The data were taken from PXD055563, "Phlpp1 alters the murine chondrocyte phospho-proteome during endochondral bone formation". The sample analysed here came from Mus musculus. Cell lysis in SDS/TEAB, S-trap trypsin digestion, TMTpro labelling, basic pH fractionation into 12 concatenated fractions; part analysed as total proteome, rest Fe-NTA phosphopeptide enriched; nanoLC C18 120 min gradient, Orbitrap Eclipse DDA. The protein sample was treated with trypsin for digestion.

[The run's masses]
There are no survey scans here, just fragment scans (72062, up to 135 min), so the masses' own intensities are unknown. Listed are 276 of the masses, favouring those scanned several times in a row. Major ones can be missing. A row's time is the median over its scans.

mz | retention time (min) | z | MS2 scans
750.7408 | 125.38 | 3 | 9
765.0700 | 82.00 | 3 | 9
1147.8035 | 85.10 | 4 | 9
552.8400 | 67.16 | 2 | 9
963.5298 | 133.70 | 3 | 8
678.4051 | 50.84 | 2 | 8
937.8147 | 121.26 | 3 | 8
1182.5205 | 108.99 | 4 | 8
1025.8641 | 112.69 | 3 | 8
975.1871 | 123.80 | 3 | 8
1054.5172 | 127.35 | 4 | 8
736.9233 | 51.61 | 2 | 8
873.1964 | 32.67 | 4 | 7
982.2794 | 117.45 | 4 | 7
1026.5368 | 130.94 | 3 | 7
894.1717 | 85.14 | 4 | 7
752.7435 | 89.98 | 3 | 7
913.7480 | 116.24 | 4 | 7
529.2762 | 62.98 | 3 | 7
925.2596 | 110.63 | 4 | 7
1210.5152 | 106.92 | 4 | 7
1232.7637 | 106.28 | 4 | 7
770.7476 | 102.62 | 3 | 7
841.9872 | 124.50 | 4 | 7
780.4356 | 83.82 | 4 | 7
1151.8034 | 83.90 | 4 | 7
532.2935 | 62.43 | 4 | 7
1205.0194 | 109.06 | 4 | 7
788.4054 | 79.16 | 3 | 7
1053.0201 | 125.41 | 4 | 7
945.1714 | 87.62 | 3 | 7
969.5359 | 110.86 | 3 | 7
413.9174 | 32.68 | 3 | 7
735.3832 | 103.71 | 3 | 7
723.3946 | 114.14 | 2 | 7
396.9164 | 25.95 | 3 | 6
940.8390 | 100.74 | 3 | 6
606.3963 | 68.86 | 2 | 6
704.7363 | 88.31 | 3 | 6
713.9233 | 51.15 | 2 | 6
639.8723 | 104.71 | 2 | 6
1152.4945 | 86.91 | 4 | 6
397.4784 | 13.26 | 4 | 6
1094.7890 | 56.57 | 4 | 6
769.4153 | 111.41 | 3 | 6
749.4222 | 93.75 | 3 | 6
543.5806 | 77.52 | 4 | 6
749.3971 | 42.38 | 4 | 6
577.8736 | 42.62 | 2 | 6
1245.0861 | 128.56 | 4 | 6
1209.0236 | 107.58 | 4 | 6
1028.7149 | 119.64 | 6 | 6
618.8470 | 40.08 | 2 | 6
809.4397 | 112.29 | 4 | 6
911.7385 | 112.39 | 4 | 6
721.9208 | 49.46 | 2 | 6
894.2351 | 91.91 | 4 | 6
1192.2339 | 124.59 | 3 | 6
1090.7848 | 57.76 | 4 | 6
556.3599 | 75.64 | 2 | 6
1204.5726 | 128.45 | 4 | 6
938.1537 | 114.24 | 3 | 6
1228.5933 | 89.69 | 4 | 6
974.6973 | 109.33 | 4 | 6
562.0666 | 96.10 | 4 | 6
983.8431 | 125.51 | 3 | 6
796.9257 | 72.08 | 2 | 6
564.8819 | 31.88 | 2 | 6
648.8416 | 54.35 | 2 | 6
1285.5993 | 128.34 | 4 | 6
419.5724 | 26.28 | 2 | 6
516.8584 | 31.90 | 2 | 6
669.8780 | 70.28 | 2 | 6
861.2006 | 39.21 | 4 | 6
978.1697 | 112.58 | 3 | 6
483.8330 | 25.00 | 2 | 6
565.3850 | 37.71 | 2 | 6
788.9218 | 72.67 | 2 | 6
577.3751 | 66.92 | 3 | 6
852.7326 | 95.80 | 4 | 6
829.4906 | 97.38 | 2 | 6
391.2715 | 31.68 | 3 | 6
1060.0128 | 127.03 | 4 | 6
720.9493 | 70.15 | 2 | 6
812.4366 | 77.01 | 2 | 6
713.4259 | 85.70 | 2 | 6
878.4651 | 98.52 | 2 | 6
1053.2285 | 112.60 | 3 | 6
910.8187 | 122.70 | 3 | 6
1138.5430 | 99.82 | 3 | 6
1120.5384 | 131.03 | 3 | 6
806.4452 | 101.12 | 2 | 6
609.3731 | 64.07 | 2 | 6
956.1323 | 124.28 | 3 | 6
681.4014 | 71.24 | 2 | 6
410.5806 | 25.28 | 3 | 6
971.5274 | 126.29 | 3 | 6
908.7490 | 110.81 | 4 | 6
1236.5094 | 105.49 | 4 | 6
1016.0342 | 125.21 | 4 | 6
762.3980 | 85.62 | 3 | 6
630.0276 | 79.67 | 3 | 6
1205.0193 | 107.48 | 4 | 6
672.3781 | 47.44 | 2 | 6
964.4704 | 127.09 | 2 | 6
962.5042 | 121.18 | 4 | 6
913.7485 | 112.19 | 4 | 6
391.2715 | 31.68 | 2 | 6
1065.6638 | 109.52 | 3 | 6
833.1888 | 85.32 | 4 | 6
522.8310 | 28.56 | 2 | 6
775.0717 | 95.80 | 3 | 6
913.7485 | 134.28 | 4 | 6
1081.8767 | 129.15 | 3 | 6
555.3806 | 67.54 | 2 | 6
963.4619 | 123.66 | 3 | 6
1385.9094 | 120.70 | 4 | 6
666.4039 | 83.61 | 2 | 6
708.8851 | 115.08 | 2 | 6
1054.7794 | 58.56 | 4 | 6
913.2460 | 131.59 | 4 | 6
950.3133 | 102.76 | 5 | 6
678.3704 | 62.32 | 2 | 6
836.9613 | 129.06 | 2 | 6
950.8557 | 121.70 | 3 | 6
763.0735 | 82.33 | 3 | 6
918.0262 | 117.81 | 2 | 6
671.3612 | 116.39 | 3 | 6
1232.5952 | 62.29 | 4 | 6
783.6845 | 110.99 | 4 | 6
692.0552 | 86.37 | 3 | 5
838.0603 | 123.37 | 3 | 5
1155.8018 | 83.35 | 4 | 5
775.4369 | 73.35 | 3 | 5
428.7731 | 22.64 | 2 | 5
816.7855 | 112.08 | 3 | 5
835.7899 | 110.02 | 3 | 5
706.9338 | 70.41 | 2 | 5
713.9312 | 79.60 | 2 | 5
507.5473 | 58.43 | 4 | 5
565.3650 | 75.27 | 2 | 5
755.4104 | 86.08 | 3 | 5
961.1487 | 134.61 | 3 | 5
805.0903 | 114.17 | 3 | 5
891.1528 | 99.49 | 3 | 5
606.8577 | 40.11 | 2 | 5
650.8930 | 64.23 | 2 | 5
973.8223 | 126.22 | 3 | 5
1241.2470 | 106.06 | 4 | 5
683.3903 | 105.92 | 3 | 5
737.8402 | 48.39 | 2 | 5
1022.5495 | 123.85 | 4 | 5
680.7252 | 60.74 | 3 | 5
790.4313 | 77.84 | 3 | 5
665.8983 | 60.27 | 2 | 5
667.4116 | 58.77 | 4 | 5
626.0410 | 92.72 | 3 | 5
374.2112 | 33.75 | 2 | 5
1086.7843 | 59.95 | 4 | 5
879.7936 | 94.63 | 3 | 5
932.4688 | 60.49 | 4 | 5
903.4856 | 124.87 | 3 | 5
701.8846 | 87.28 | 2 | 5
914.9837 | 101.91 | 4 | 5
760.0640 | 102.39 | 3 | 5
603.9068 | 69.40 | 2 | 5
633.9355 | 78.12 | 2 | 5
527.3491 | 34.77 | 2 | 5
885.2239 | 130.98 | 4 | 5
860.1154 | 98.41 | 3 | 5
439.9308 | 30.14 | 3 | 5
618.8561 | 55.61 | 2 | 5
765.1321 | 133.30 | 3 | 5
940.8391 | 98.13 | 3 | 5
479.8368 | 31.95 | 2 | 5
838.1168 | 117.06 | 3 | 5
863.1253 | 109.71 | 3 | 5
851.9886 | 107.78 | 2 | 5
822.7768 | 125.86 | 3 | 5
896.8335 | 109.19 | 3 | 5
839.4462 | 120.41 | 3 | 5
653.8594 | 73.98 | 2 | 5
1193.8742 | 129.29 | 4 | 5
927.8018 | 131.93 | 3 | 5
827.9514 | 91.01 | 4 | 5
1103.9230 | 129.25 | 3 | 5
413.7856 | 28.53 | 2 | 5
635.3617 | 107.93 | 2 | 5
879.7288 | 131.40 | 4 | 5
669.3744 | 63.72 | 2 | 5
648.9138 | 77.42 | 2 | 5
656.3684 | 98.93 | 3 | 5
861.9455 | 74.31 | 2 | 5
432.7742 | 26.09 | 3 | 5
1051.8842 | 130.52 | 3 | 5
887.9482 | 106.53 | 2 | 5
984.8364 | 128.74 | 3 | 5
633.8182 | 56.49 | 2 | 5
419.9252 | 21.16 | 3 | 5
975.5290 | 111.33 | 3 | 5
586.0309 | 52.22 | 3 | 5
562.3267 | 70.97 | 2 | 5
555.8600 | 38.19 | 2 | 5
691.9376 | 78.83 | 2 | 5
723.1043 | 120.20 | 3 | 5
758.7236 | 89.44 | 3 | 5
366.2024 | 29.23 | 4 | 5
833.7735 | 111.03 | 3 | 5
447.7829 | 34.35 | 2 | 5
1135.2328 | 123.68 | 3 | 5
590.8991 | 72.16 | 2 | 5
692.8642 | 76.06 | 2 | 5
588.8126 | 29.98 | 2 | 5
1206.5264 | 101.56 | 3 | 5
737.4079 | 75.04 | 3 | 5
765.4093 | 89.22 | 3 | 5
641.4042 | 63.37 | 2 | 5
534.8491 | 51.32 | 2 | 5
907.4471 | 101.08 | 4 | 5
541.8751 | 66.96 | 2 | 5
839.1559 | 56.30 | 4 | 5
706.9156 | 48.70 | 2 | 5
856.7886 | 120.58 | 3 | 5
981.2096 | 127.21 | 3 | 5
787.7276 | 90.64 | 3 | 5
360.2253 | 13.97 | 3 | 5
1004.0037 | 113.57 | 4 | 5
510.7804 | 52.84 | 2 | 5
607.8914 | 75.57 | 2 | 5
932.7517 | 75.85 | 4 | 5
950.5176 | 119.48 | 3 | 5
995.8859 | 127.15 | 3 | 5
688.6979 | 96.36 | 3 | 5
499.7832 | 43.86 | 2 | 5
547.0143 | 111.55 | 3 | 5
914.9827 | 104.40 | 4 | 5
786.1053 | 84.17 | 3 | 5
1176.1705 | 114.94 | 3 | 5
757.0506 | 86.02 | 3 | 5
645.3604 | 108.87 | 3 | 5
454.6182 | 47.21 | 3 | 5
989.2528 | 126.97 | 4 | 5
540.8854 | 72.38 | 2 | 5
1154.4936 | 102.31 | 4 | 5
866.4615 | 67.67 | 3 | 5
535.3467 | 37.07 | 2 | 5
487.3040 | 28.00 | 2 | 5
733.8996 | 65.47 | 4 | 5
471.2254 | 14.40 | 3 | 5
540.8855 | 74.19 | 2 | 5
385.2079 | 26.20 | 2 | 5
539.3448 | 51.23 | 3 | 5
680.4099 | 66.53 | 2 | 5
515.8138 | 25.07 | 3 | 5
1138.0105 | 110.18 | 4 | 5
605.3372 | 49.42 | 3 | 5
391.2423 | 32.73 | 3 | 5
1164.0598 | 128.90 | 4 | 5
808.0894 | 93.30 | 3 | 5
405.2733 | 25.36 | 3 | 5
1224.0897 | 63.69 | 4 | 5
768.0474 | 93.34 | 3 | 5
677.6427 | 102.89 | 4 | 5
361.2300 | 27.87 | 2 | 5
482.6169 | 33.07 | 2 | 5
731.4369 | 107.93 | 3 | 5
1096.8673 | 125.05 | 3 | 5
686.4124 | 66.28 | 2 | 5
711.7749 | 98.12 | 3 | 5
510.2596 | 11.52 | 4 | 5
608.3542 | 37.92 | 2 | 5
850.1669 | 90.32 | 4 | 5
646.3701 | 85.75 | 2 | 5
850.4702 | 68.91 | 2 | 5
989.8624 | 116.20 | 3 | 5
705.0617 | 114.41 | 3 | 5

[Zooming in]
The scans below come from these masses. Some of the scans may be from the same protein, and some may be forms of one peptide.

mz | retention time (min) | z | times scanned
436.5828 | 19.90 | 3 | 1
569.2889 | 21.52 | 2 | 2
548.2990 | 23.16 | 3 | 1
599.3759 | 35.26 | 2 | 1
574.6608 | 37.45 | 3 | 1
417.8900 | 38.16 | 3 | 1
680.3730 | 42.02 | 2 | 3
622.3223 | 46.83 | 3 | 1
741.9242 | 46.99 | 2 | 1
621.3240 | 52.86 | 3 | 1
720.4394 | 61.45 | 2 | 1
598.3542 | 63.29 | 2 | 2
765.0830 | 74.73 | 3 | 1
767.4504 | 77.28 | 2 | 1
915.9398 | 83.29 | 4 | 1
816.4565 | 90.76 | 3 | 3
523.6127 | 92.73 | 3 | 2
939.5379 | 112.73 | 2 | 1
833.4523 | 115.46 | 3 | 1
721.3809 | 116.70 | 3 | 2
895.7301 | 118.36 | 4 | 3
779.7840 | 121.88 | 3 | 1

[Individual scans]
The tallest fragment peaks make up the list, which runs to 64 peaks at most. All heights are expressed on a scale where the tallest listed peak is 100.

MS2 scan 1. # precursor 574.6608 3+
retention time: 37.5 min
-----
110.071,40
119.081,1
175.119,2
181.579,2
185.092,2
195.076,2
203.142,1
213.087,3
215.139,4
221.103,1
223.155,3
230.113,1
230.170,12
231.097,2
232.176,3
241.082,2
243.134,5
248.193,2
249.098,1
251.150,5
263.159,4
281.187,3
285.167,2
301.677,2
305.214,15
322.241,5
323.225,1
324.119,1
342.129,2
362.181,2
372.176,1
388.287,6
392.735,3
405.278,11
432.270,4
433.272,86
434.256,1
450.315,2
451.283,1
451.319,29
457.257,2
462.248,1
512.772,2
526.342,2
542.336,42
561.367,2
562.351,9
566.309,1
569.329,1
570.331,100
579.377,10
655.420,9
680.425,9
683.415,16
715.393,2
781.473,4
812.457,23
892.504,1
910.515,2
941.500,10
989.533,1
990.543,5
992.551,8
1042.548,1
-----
Matched peaks: y(1) at 451.319, y(2) at 579.377, y(3) at 680.425, y(4) at 781.473, y(5) at 910.515, b(1) at 433.272, b(2) at 570.331, b(3) at 683.415, b(4) at 812.457, b(5) at 941.500, b(6) at 1042.548, y(2)-18 at 561.367, y(2)-17 at 562.351, y(5)-18 at 892.504, b(5)-18^2+ at 462.248, b(6)-18^2+ at 512.772, a(1) at 405.278, a(2) at 542.336, a(3) at 655.420, int ET-18 at 213.087, int LE-28 at 215.139, int HL-28 at 223.155, int TQ at 230.113, int ET at 231.097, int LE at 243.134, int HL at 251.150, int LEE at 372.176, immonium H at 110.071, cleaved tag at 305.214
Best match: (tmtpro)-QHLEETTQK(tmtpro) [99%]
From: Nucleoprotein TPR (Tpr, F6ZDS4)

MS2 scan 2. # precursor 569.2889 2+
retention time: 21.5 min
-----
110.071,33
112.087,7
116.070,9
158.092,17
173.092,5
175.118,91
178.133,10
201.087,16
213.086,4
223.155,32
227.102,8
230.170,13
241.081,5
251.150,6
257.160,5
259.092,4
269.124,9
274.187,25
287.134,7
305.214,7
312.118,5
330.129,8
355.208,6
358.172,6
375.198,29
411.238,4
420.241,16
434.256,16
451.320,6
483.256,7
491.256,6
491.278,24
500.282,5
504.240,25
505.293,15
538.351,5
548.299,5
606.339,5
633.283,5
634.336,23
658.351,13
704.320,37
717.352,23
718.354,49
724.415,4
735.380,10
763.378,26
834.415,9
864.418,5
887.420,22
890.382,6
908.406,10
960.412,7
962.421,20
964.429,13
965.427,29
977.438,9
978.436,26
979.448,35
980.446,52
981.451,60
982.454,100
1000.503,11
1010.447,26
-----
Matched peaks: y(1) at 175.118, y(3) at 375.198, y(4) at 504.240, y(5) at 633.283, y(6) at 704.320, b(1) at 434.256, b(2) at 505.293, b(3) at 634.336, b(4) at 763.378, b(5) at 834.415, y(1)-17 at 158.092, y(2)-17 at 287.134, y(3)-17 at 358.172, a(3) at 606.339, a(4) at 735.380, int AEE-18 at 312.118, int AEE at 330.129, immonium R-17 at 112.087, cleaved tag at 305.214
Best match: (tmtpro)-EAEEAER [99%]
From: DDRGK domain-containing protein 1 (Ddrgk1, Q80WW9) (or a close relative)

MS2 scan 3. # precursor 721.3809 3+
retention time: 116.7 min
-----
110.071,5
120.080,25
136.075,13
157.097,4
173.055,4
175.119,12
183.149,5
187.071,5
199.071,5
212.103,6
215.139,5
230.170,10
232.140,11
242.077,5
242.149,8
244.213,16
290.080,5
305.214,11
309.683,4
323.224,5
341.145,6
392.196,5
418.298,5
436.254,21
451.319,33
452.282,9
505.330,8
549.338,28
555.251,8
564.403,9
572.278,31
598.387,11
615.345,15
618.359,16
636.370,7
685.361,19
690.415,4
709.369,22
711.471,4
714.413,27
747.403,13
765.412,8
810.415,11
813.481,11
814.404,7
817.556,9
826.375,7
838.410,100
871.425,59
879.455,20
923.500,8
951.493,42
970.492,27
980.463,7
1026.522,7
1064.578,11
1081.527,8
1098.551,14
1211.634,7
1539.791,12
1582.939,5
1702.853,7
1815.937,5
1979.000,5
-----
Matched peaks: y(1) at 175.119, y(2) at 232.140, y(5) at 572.278, y(6) at 685.361, y(7) at 814.404, y(8) at 871.425, y(9) at 970.492, y(10) at 1098.551, y(11) at 1211.634, b(1) at 436.254, b(2) at 549.338, b(3) at 709.369, b(4) at 838.410, b(5) at 951.493, b(6) at 1064.578, y(5)-17 at 555.251, y(10)-17 at 1081.527, a(4) at 810.415, a(5) at 923.500, int VG at 157.097, int GE at 187.071, int PN at 212.103, int LQ at 242.149, int C(cam)E at 290.080, int PNE at 341.145, cleaved tag at 305.214
Best match: (tmtpro)-MLC(cam)EILQVGELPNEGR [99%]
From: Engulfment and cell motility protein 2 (Elmo2, Q8BHL5)

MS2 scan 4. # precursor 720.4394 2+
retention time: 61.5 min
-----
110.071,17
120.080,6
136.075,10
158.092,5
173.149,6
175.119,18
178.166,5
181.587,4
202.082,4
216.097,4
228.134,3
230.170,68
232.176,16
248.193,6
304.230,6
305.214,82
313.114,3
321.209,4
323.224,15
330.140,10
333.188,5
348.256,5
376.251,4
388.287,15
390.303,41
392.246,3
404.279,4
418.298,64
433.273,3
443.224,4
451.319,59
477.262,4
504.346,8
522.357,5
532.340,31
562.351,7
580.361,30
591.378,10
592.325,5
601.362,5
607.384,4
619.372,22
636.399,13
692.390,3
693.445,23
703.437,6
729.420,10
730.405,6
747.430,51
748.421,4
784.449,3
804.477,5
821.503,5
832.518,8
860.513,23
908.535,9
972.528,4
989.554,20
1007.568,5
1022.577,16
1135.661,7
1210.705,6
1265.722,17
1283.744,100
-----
Matched peaks: y(1) at 451.319, y(2) at 580.361, y(3) at 693.445, y(4) at 821.503, y(5) at 908.535, y(6) at 1022.577, b(1) at 418.298, b(2) at 532.340, b(3) at 619.372, b(4) at 747.430, b(5) at 860.513, b(6) at 989.554, y(2)-18 at 562.351, y(4)-17 at 804.477, b(3)-18 at 601.362, b(4)-18 at 729.420, b(4)-17 at 730.405, b(6)-17 at 972.528, a(1) at 390.303, a(2) at 504.346, a(3) at 591.378, a(5) at 832.518, int NS at 202.082, int SQ at 216.097, int NSQ at 330.140, int NSQI at 443.224, cleaved tag at 305.214
Best match: (tmtpro)-LNSQIEK(tmtpro) [99%]
From: Nucleoprotein TPR (Tpr, F6ZDS4)

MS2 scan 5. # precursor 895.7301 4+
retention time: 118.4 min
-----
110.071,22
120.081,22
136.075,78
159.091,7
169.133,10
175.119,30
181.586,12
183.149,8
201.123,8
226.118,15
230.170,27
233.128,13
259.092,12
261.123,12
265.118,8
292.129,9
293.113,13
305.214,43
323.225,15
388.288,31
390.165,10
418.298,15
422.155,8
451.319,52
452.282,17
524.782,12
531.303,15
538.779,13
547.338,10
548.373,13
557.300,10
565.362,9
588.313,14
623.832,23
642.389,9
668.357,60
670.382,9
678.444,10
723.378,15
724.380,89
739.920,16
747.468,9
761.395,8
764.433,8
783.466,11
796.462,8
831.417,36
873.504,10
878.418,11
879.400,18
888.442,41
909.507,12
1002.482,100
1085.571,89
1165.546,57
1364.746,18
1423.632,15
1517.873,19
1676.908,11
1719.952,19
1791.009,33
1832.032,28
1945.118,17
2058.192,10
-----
Matched peaks: y(1) at 175.119, y(4) at 531.303, y(6) at 761.395, y(9) at 1085.571, y(10) at 1517.873, y(13) at 1832.032, y(14) at 1945.118, y(15) at 2058.192, b(1) at 452.282, b(3) at 668.357, b(4) at 831.417, b(5) at 888.442, b(6) at 1002.482, b(7) at 1165.546, b(9) at 1423.632, int LS at 201.123, int EE at 259.092, int YE-28 at 265.118, int YE at 293.113, int YEE at 422.155, int SNIK(tmtpro) at 747.468, immonium F at 120.081, immonium Y at 136.075, immonium W at 159.091, cleaved tag at 305.214
Best match: (tmtpro)-FTDYGNYEEVLLSNIK(tmtpro)PVQTEAWVR [99%]
From: Isoform 2 of Tudor domain-containing protein 3 (Tdrd3, Q91W18-2)

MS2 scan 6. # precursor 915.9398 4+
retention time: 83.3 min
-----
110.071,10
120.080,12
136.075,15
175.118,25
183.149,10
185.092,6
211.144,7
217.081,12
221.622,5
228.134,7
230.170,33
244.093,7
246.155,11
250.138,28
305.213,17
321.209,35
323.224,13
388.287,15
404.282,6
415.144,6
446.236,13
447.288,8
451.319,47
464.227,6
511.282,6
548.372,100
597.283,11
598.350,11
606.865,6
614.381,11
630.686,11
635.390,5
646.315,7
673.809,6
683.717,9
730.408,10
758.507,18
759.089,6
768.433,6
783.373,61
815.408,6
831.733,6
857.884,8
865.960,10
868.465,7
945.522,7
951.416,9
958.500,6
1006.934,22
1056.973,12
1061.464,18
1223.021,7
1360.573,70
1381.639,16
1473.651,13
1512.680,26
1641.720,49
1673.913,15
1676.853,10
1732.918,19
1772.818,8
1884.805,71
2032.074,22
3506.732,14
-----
Matched peaks: y(1) at 451.319, y(2) at 548.372, y(4) at 758.507, b(7)^2+ at 597.283, b(9) at 1381.639, b(10) at 1512.680, b(11) at 1641.720, b(14) at 1884.805, b(15)^2+ at 1006.934, int AGD at 244.093, cleaved tag at 305.213
Best match: (tmtpro)-TREEEEDSTMEAGDQVSEDTVEMPLPK(tmtpro) [90%]
From: Nucleoprotein TPR (Tpr, F6ZDS4)

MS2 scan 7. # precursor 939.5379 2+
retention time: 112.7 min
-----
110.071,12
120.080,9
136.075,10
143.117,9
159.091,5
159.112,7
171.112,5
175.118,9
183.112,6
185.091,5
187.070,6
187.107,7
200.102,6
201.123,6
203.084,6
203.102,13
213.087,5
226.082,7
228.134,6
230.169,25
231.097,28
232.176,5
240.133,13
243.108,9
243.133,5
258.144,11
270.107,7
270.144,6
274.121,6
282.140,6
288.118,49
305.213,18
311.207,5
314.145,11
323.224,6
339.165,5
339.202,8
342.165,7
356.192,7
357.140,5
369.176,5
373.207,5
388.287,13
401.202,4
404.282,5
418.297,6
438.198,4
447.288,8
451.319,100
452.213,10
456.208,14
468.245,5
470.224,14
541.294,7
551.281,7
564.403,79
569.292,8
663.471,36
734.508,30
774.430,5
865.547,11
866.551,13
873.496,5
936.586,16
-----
Matched peaks: y(1) at 451.319, y(2) at 564.403, y(3) at 663.471, y(4) at 734.508, y(5) at 865.547, y(6) at 936.586, b(2) at 231.097, b(3) at 288.118, b(4) at 401.202, b(2)-18 at 213.087, b(3)-18 at 270.107, b(5)-18 at 470.224, b(6)-18 at 569.292, a(2) at 203.102, a(4) at 373.207, int GL-28 at 143.117, int SV-28 at 159.112, int GL at 171.112, int LS-18 at 183.112, int EG at 187.070, int SV at 187.107, int QA at 200.102, int LS at 201.123, int AM at 203.084, int LN at 228.134, int GLS-18 at 240.133, int NQ at 243.108, int GLS at 258.144, int AMA at 274.121, int NQA at 314.145, int LNQ at 356.192, cleaved tag at 305.213
Best match: TEGLSVLNQAMAVIK(tmtpro) [99%]
From: Eukaryotic translation initiation factor 2 subunit 1 (Eif2s1, Q6ZWX6)

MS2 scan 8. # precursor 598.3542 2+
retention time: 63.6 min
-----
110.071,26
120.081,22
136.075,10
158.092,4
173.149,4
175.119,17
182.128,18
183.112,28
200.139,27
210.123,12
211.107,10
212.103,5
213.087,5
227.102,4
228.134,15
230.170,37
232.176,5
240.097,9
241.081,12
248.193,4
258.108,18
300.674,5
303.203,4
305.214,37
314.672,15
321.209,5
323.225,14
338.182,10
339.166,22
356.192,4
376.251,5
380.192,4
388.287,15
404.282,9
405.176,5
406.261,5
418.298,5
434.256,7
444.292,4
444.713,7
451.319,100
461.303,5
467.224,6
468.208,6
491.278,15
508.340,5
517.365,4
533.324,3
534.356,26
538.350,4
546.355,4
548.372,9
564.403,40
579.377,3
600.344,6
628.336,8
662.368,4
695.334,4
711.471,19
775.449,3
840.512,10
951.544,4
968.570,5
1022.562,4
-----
Matched peaks: no assignments
Best match: no reliable match

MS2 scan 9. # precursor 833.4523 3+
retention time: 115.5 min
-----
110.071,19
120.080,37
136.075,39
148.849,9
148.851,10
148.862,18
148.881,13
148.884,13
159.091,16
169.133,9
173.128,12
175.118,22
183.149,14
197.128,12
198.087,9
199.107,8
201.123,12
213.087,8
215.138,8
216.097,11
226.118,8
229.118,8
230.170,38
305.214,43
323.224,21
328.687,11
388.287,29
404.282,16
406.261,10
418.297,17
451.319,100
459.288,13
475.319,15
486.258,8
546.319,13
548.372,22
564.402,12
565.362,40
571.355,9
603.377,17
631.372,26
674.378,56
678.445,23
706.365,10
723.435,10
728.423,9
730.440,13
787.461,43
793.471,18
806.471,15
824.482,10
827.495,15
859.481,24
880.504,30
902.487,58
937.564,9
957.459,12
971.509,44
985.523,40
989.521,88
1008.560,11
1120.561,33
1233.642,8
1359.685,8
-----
Matched peaks: y(1) at 451.319, y(2) at 565.362, y(3) at 678.445, y(4) at 793.471, y(5) at 880.504, y(6) at 1008.560, b(2) at 459.288, b(3) at 546.319, b(4) at 674.378, b(5) at 787.461, b(6) at 902.487, b(7) at 989.521, b(8) at 1120.561, b(9) at 1233.642, b(7)-18 at 971.509, b(11)-18 at 1359.685, int SL-28 at 173.128, int SQ-18 at 198.087, int SL at 201.123, int SQ at 216.097, int LD at 229.118, cleaved tag at 305.214
Best match: (tmtpro)-PGSQLDSMLGSLQSDLNK(tmtpro) [99%]
From: Paxillin (Pxn, Q8VI36)

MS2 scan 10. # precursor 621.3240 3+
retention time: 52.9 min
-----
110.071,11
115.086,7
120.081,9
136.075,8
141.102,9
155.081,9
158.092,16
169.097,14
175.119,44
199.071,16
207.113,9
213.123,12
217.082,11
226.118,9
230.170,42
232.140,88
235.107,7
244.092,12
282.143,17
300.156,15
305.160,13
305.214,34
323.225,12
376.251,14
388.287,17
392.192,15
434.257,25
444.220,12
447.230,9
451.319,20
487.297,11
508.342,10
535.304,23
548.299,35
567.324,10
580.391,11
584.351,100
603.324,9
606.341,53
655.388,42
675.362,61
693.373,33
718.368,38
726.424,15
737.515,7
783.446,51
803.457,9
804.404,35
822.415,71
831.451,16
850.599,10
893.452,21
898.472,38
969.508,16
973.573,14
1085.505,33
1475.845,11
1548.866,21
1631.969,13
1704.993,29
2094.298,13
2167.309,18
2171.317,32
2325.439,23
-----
Matched peaks: y(1) at 175.119, y(5) at 487.297, y(6) at 584.351, y(7) at 655.388, y(8) at 726.424, y(9) at 783.446, y(10) at 898.472, y(11) at 969.508, b(1) at 434.257, b(2) at 535.304, b(3) at 606.341, b(4) at 693.373, b(5) at 822.415, b(6) at 893.452, y(1)-17 at 158.092, y(6)-17 at 567.324, b(4)-18 at 675.362, b(5)-18 at 804.404, int AP-28 at 141.102, int AP at 169.097, int SE-18 at 199.071, int SE at 217.082, int ADG at 244.092, cleaved tag at 305.214
Best match: (tmtpro)-ETASEAADGAAPAAGLR [99%]
From: Nucleoprotein TPR (Tpr, F6ZDS4)

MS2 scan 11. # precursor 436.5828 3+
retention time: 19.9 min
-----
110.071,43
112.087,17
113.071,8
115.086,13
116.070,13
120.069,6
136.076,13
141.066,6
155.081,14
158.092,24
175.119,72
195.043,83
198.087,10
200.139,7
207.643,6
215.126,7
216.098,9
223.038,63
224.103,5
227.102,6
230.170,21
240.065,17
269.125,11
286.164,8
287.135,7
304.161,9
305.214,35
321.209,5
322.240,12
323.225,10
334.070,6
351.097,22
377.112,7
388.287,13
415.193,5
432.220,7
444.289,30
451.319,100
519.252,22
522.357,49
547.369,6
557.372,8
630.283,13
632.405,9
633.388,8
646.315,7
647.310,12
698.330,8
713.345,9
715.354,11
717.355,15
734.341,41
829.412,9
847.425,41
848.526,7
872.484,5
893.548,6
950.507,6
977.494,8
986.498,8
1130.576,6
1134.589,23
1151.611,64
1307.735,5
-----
Matched peaks: y(1) at 175.119, y(2) at 304.161, y(3) at 432.220, y(4) at 519.252, y(5) at 647.310, y(6) at 734.341, y(7) at 847.425, y(1)-17 at 158.092, y(2)-17 at 287.135, y(3)-17 at 415.193, y(5)-17 at 630.283, y(7)-18 at 829.412, b(2)-17 at 557.372, p at 1307.735, immonium R-17 at 112.087, cleaved tag at 305.214
Best match: (tmtpro)-RLSQSQER [99%]
From: Nucleoprotein TPR (Tpr, F6ZDS4)

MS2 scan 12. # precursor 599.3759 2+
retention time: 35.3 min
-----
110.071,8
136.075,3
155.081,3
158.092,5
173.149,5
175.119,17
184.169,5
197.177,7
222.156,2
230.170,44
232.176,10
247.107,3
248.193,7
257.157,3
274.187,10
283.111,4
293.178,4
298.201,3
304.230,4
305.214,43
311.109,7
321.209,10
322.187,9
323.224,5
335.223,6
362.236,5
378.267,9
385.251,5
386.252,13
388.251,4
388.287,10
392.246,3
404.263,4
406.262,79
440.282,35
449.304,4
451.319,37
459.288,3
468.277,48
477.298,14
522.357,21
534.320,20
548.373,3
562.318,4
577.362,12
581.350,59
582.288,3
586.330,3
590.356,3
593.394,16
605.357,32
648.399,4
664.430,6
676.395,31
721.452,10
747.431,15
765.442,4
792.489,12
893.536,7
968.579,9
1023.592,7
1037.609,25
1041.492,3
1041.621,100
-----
Matched peaks: y(1) at 451.319, y(2) at 522.357, y(3) at 593.394, y(4) at 664.430, y(5) at 721.452, y(6) at 792.489, b(1) at 406.262, b(2) at 477.298, b(3) at 534.320, b(4) at 605.357, b(5) at 676.395, b(6) at 747.431, b(2)-18 at 459.288, a(1) at 378.267, a(2) at 449.304, a(4) at 577.362, a(5) at 648.399, cleaved tag at 305.214
Best match: (tmtpro)-TAGAAAK(tmtpro) [99%]
From: Histone H1.1 (H1-1, P43275)

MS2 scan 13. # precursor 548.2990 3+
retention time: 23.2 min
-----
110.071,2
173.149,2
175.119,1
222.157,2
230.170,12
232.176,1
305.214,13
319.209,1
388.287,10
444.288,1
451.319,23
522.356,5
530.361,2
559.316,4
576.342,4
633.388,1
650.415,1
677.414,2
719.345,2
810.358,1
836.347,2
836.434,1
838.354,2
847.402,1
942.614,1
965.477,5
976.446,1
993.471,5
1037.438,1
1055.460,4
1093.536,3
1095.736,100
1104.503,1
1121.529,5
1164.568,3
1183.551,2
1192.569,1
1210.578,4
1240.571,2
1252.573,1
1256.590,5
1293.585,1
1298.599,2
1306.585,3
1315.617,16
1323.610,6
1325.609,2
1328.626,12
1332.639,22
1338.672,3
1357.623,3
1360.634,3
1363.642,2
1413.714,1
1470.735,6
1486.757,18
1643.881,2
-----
Matched peaks: y(1) at 451.319, y(2) at 522.356, y(3) at 650.415, b(2) at 576.342, b(5) at 993.471, b(6) at 1121.529, b(7) at 1192.569, y(3)-17 at 633.388, y(7)-18 at 1164.568, b(2)-17 at 559.316, b(3)-17 at 719.345, b(4)-17 at 847.402, b(5)-17 at 976.446, b(6)-17 at 1104.503, a(5) at 965.477, a(6) at 1093.536, cleaved tag at 305.214
Best match: (tmtpro)-RDC(cam)QEQAK(tmtpro) [99%]
From: Nucleoprotein TPR (Tpr, F6ZDS4)

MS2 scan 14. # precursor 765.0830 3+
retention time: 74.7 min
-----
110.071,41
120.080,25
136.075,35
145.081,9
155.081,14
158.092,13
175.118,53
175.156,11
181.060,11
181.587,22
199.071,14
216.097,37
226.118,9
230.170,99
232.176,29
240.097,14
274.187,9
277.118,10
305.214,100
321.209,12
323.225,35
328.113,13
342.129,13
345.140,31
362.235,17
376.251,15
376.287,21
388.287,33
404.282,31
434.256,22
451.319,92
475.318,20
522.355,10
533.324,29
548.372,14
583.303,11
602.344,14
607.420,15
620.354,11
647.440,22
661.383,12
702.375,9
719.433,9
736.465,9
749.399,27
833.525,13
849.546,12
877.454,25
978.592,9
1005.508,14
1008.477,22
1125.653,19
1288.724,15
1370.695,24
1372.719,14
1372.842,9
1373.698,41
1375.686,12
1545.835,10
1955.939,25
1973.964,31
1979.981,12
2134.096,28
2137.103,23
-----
Matched peaks: y(1) at 175.118, y(2) at 607.420, y(3) at 736.465, y(4) at 849.546, y(5) at 978.592, y(6) at 1125.653, y(7) at 1288.724, b(1) at 404.282, b(2) at 533.324, b(3) at 620.354, b(4) at 749.399, b(5) at 877.454, b(6) at 1005.508, y(1)-17 at 158.092, y(3)-17 at 719.433, b(3)-18 at 602.344, a(1) at 376.287, int SEQ at 345.140, immonium F at 120.080, immonium Y at 136.075, cleaved tag at 305.214
Best match: (tmtpro)-VESEQQYFEIEK(tmtpro)R [99%]
From: Nucleoprotein TPR (Tpr, F6ZDS4)

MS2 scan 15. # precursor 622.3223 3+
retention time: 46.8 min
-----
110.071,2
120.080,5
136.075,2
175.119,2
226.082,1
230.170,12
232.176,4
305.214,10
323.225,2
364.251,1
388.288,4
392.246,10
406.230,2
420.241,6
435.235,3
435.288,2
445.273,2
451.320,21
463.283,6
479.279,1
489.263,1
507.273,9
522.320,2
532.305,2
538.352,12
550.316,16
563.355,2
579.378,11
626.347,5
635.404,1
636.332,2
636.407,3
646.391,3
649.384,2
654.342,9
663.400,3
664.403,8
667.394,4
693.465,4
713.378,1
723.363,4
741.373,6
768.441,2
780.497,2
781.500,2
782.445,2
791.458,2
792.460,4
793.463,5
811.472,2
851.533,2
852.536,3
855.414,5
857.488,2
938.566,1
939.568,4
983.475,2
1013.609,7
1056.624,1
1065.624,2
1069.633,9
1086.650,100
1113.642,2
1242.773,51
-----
Matched peaks: y(1) at 451.320, y(2) at 538.352, y(3) at 667.394, y(4) at 768.441, y(10)^2+ at 723.363, b(1) at 420.241, b(2) at 507.273, b(3) at 654.342, b(4) at 741.373, b(5) at 855.414, b(6) at 983.475, y(3)-18 at 649.384, b(2)-18 at 489.263, b(3)-18 at 636.332, a(1) at 392.246, a(2) at 479.279, a(3) at 626.347, a(4) at 713.378, immonium F at 120.080, cleaved tag at 305.214
Best match: (tmtpro)-DSFSNQNTESK(tmtpro) [99%]
From: Rho GTPase-activating protein 7 (Dlc1, Q9R0Z9)

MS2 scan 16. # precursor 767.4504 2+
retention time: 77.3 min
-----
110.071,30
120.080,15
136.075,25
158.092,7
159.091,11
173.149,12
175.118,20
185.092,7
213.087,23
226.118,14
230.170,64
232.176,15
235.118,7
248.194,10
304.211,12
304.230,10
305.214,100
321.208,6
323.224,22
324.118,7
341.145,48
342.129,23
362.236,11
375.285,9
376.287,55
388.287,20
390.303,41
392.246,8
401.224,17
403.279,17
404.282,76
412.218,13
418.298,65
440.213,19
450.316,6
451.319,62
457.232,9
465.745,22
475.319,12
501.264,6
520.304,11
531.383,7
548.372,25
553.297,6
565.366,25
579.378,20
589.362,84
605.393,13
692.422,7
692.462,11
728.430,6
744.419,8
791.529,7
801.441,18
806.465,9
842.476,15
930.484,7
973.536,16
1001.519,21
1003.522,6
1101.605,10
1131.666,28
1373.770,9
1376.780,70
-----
Matched peaks: y(1) at 451.319, y(2) at 548.372, y(3) at 605.393, y(4) at 692.422, y(5) at 806.465, b(1) at 418.298, b(2) at 565.366, b(3) at 728.430, b(4) at 842.476, a(1) at 390.303, immonium F at 120.080, immonium Y at 136.075, cleaved tag at 305.214
Best match: (tmtpro)-IFYNSGPK(tmtpro) [99%]
From: Isoform 2 of Tudor domain-containing protein 3 (Tdrd3, Q91W18-2) (or a close relative)

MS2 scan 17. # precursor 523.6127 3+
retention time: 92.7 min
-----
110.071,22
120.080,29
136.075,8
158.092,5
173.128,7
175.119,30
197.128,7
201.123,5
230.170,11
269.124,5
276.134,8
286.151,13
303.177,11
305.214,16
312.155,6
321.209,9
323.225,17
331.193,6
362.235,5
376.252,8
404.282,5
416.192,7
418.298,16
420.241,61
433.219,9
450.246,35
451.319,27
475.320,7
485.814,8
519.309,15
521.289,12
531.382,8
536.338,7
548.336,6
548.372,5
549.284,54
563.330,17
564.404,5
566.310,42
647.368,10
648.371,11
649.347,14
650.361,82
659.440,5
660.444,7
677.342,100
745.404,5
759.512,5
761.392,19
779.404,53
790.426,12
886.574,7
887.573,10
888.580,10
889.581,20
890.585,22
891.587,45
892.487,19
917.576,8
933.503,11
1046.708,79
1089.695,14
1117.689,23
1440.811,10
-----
Matched peaks: y(1) at 175.119, y(2) at 303.177, y(3) at 450.246, y(4) at 563.330, y(5) at 650.361, y(6) at 779.404, y(7) at 892.487, b(1) at 420.241, b(2) at 549.284, b(3) at 677.342, b(4) at 790.426, y(1)-17 at 158.092, y(2)-17 at 286.151, y(3)-17 at 433.219, y(6)-18 at 761.392, a(2) at 521.289, a(3) at 649.347, int SL-28 at 173.128, int SL at 201.123, int FQ at 276.134, immonium F at 120.080, cleaved tag at 305.214
Best match: (tmtpro)-DEQLESLFQR [99%]
From: Eukaryotic translation initiation factor 2 subunit 1 (Eif2s1, Q6ZWX6)

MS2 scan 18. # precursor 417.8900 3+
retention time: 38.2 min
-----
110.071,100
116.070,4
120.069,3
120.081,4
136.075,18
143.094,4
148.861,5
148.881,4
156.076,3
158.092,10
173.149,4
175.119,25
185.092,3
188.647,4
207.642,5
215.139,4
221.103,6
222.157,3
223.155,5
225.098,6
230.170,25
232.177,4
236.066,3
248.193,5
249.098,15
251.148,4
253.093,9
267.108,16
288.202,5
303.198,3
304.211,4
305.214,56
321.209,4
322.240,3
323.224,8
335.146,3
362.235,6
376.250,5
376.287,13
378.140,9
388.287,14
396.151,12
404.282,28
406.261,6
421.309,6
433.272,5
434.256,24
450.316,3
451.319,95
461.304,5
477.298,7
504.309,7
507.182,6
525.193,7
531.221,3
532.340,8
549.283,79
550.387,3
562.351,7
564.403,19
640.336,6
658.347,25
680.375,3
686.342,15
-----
Matched peaks: y(1) at 451.319, y(2) at 564.403, b(2) at 267.108, b(3) at 396.151, b(4) at 525.193, b(2)-18 at 249.098, b(3)-18 at 378.140, b(4)-18 at 507.182, immonium H at 110.071, immonium Y at 136.075, cleaved tag at 305.214
Best match: EHEEYLK(tmtpro) [99%]
From: DDRGK domain-containing protein 1 (Ddrgk1, Q80WW9)

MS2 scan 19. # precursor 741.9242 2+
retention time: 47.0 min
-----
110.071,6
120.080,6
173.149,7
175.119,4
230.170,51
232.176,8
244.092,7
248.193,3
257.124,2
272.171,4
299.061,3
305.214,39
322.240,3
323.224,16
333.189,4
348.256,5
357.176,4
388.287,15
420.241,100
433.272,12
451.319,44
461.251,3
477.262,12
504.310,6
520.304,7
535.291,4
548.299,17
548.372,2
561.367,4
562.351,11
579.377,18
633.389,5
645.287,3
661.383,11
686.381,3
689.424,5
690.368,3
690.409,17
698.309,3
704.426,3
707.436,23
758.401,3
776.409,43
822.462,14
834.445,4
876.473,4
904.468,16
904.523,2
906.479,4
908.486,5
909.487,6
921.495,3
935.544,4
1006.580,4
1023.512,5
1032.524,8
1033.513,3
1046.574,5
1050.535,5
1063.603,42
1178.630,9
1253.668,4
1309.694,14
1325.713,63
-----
Matched peaks: y(1) at 451.319, y(2) at 579.377, y(3) at 707.436, y(4) at 822.462, y(5) at 935.544, y(6) at 1006.580, y(7) at 1063.603, b(1) at 420.241, b(2) at 477.262, b(3) at 548.299, b(4) at 661.383, b(5) at 776.409, b(6) at 904.468, b(7) at 1032.524, y(2)-18 at 561.367, y(2)-17 at 562.351, y(3)-18 at 689.424, y(3)-17 at 690.409, y(7)-17 at 1046.574, b(5)-18 at 758.401, a(3) at 520.304, a(4) at 633.389, a(6) at 876.473, int DQ at 244.092, int QQ at 257.124, int LDQ at 357.176, cleaved tag at 305.214
Best match: (tmtpro)-N(deam)GALDQQK(tmtpro) [99%]
From: Nucleoprotein TPR (Tpr, F6ZDS4)

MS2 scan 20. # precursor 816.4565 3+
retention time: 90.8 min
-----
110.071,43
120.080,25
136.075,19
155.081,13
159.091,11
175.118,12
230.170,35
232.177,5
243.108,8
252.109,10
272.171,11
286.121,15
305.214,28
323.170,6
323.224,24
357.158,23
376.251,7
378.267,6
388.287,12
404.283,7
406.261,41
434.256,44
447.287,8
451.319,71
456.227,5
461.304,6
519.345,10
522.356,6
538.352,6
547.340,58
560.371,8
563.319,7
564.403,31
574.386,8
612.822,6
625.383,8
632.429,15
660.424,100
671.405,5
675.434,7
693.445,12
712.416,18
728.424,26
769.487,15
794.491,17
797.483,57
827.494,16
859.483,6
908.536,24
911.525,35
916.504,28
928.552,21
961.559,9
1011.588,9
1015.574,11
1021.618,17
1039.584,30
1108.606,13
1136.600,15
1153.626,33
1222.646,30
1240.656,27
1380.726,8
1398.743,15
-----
Matched peaks: y(1) at 451.319, y(2) at 564.403, y(3) at 693.445, y(4) at 794.491, y(5) at 908.536, y(6) at 1021.618, b(1) at 434.256, b(2) at 547.340, b(3) at 660.424, b(4) at 797.483, b(5) at 911.525, b(6) at 1039.584, b(7) at 1153.626, b(8) at 1240.656, y(3)-18 at 675.434, b(7)-17 at 1136.600, b(8)-18 at 1222.646, a(1) at 406.261, a(2) at 519.345, a(3) at 632.429, a(4) at 769.487, a(6) at 1011.588, int NQ at 243.108, int HN at 252.109, immonium H at 110.071, immonium W at 159.091, cleaved tag at 305.214
Best match: (tmtpro)-ELLHNQNSWLNTELK(tmtpro) [99%]
From: Nucleoprotein TPR (Tpr, F6ZDS4)

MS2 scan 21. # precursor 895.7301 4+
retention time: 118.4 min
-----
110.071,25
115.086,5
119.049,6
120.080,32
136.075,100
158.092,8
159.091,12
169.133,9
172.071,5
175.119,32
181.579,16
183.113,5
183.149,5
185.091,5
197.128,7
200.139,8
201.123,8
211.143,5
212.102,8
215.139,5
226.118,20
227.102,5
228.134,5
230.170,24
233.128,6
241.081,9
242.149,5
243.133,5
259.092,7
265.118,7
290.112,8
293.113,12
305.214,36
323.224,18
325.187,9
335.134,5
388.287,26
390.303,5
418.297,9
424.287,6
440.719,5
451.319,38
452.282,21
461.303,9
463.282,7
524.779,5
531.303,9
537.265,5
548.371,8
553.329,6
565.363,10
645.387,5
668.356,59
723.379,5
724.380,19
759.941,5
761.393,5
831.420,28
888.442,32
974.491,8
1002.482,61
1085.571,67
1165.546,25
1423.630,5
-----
Same precursor as scan 5 and at about the same time. Shared peaks include scan 5's b(5), b(6), b(7), b(9), y(1), y(4), y(6) and y(9).
Matched peaks: y(1) at 175.119, y(4) at 531.303, y(6) at 761.393, y(9) at 1085.571, b(1) at 452.282, b(2) at 553.329, b(3) at 668.356, b(4) at 831.420, b(5) at 888.442, b(6) at 1002.482, b(7) at 1165.546, b(9) at 1423.630, y(1)-17 at 158.092, a(1) at 424.287, a(6) at 974.491, int PV-28 at 169.133, int GN at 172.071, int LS-18 at 183.113, int PV at 197.128, int NI-28 at 200.139, int LS at 201.123, int NI at 228.134, int EE-18 at 241.081, int EE at 259.092, int YE-28 at 265.118, int YE at 293.113, int PVQ at 325.187, int YGN at 335.134, immonium F at 120.080, immonium Y at 136.075, immonium W at 159.091, cleaved tag at 305.214
Best match: (tmtpro)-FTDYGNYEEVLLSNIK(tmtpro)PVQTEAWVR [99%]
From: Isoform 2 of Tudor domain-containing protein 3 (Tdrd3, Q91W18-2)

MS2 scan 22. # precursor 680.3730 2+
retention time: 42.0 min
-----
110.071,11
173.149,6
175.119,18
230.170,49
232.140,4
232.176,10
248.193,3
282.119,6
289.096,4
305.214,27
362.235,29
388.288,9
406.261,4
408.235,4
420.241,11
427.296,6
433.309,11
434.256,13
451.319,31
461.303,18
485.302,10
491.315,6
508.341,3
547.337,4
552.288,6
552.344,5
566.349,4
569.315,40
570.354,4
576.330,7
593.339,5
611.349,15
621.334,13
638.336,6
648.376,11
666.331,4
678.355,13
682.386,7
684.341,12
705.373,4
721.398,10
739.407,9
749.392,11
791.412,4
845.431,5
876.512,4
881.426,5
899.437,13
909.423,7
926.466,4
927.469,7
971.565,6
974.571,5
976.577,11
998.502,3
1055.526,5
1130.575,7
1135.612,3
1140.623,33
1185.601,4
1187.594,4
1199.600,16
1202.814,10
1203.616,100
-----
Matched peaks: y(1) at 451.319, y(2) at 611.349, y(3) at 682.386, y(4) at 739.407, y(5) at 899.437, y(6) at 998.502, b(1) at 362.235, b(2) at 461.303, b(3) at 621.334, b(4) at 678.355, b(5) at 749.392, b(6) at 909.423, y(4)-18 at 721.398, a(2) at 433.309, a(3) at 593.339, a(6) at 881.426, int C(cam)GA at 289.096, cleaved tag at 305.214
Best match: (tmtpro)-GVC(cam)GAC(cam)K(tmtpro) [99%]
From: Paxillin (Pxn, Q8VI36)

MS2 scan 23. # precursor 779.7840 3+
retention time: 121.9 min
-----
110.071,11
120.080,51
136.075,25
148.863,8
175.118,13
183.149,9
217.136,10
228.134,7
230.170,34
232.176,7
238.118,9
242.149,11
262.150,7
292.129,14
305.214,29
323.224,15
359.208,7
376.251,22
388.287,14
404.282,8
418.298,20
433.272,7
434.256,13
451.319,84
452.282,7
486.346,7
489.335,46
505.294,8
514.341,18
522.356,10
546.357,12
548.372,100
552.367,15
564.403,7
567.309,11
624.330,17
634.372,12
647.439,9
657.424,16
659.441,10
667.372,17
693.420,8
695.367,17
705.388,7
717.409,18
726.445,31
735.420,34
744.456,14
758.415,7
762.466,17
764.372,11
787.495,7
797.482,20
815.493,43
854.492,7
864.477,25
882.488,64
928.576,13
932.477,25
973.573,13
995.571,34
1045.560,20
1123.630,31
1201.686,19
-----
Matched peaks: y(1) at 451.319, y(2) at 548.372, y(3) at 647.439, b(1) at 418.298, b(3) at 634.372, b(4) at 735.420, b(5) at 882.488, b(6) at 995.571, b(7) at 1123.630, b(4)-18 at 717.409, b(5)-18 at 864.477, a(5) at 854.492, int LQ at 242.149, int YQ at 292.129, immonium F at 120.080, immonium Y at 136.075, cleaved tag at 305.214
Best match: (tmtpro)-LSETFLQIYQYVPK(tmtpro) [98%]
From: Rho GTPase-activating protein 7 (Dlc1, Q9R0Z9)

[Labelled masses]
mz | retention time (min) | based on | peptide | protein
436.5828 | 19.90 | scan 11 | (tmtpro)-RLSQSQER | Tpr
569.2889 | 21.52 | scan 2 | (tmtpro)-EAEEAER | Ddrgk1 (or a close relative)
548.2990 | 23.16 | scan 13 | (tmtpro)-RDC(cam)QEQAK(tmtpro) | Tpr
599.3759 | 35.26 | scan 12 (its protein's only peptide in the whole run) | (tmtpro)-TAGAAAK(tmtpro) | H1-1 (rests on one peptide)
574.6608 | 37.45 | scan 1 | (tmtpro)-QHLEETTQK(tmtpro) | Tpr
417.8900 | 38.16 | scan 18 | EHEEYLK(tmtpro) | Ddrgk1
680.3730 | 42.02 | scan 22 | (tmtpro)-GVC(cam)GAC(cam)K(tmtpro) | Pxn
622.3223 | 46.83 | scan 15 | (tmtpro)-DSFSNQNTESK(tmtpro) | Dlc1
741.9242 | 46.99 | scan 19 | (tmtpro)-N(deam)GALDQQK(tmtpro) | Tpr
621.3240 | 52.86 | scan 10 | (tmtpro)-ETASEAADGAAPAAGLR | Tpr
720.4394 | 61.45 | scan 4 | (tmtpro)-LNSQIEK(tmtpro) | Tpr
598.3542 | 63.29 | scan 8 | unknown | -
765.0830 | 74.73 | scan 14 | (tmtpro)-VESEQQYFEIEK(tmtpro)R | Tpr
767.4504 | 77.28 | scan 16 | (tmtpro)-IFYNSGPK(tmtpro) | Tdrd3 (or a close relative)
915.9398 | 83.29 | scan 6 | (tmtpro)-TREEEEDSTMEAGDQVSEDTVEMPLPK(tmtpro) | Tpr
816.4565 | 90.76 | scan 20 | (tmtpro)-ELLHNQNSWLNTELK(tmtpro) | Tpr
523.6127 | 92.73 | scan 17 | (tmtpro)-DEQLESLFQR | Eif2s1
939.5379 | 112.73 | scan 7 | TEGLSVLNQAMAVIK(tmtpro) | Eif2s1
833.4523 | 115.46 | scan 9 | (tmtpro)-PGSQLDSMLGSLQSDLNK(tmtpro) | Pxn
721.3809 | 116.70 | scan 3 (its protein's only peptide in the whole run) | (tmtpro)-MLC(cam)EILQVGELPNEGR | Elmo2 (rests on one peptide)
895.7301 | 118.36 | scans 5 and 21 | (tmtpro)-FTDYGNYEEVLLSNIK(tmtpro)PVQTEAWVR | Tdrd3
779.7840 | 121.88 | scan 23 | (tmtpro)-LSETFLQIYQYVPK(tmtpro) | Dlc1

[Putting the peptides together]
- Scans 1, 4, 6, 10, 11, 13, 14, 19 and 20: 9 peptides of Nucleoprotein TPR (Tpr, F6ZDS4). These scans cover residues 37-53, 122-141, 262-276, 911-917, 1140-1147, 1185-1193, 1655-1662 and 1901-1927 of its 2431 residues.
- Scans 2 and 18: 2 peptides of DDRGK domain-containing protein 1 (Ddrgk1, Q80WW9). These scans cover residues 137-143 and 186-192 of its 315 residues. 1 of the peptides could also come from a close relative.
- Scans 5, 16 and 21: 2 peptides of Isoform 2 of Tudor domain-containing protein 3 (Tdrd3, Q91W18-2). These scans cover residues 617-624 and 683-707 of its 716 residues. 1 of the peptides could also come from a close relative.
- Scans 7 and 17: 2 peptides of Eukaryotic translation initiation factor 2 subunit 1 (Eif2s1, Q6ZWX6). These scans cover residues 124-133 and 245-259 of its 315 residues.
- Scans 9 and 22: 2 peptides of Paxillin (Pxn, Q8VI36). These scans cover residues 330-347 and 356-362 of its 591 residues.
- Scans 15 and 23: 2 peptides of Rho GTPase-activating protein 7 (Dlc1, Q9R0Z9). These scans cover residues 730-743 and 1077-1087 of its 1092 residues.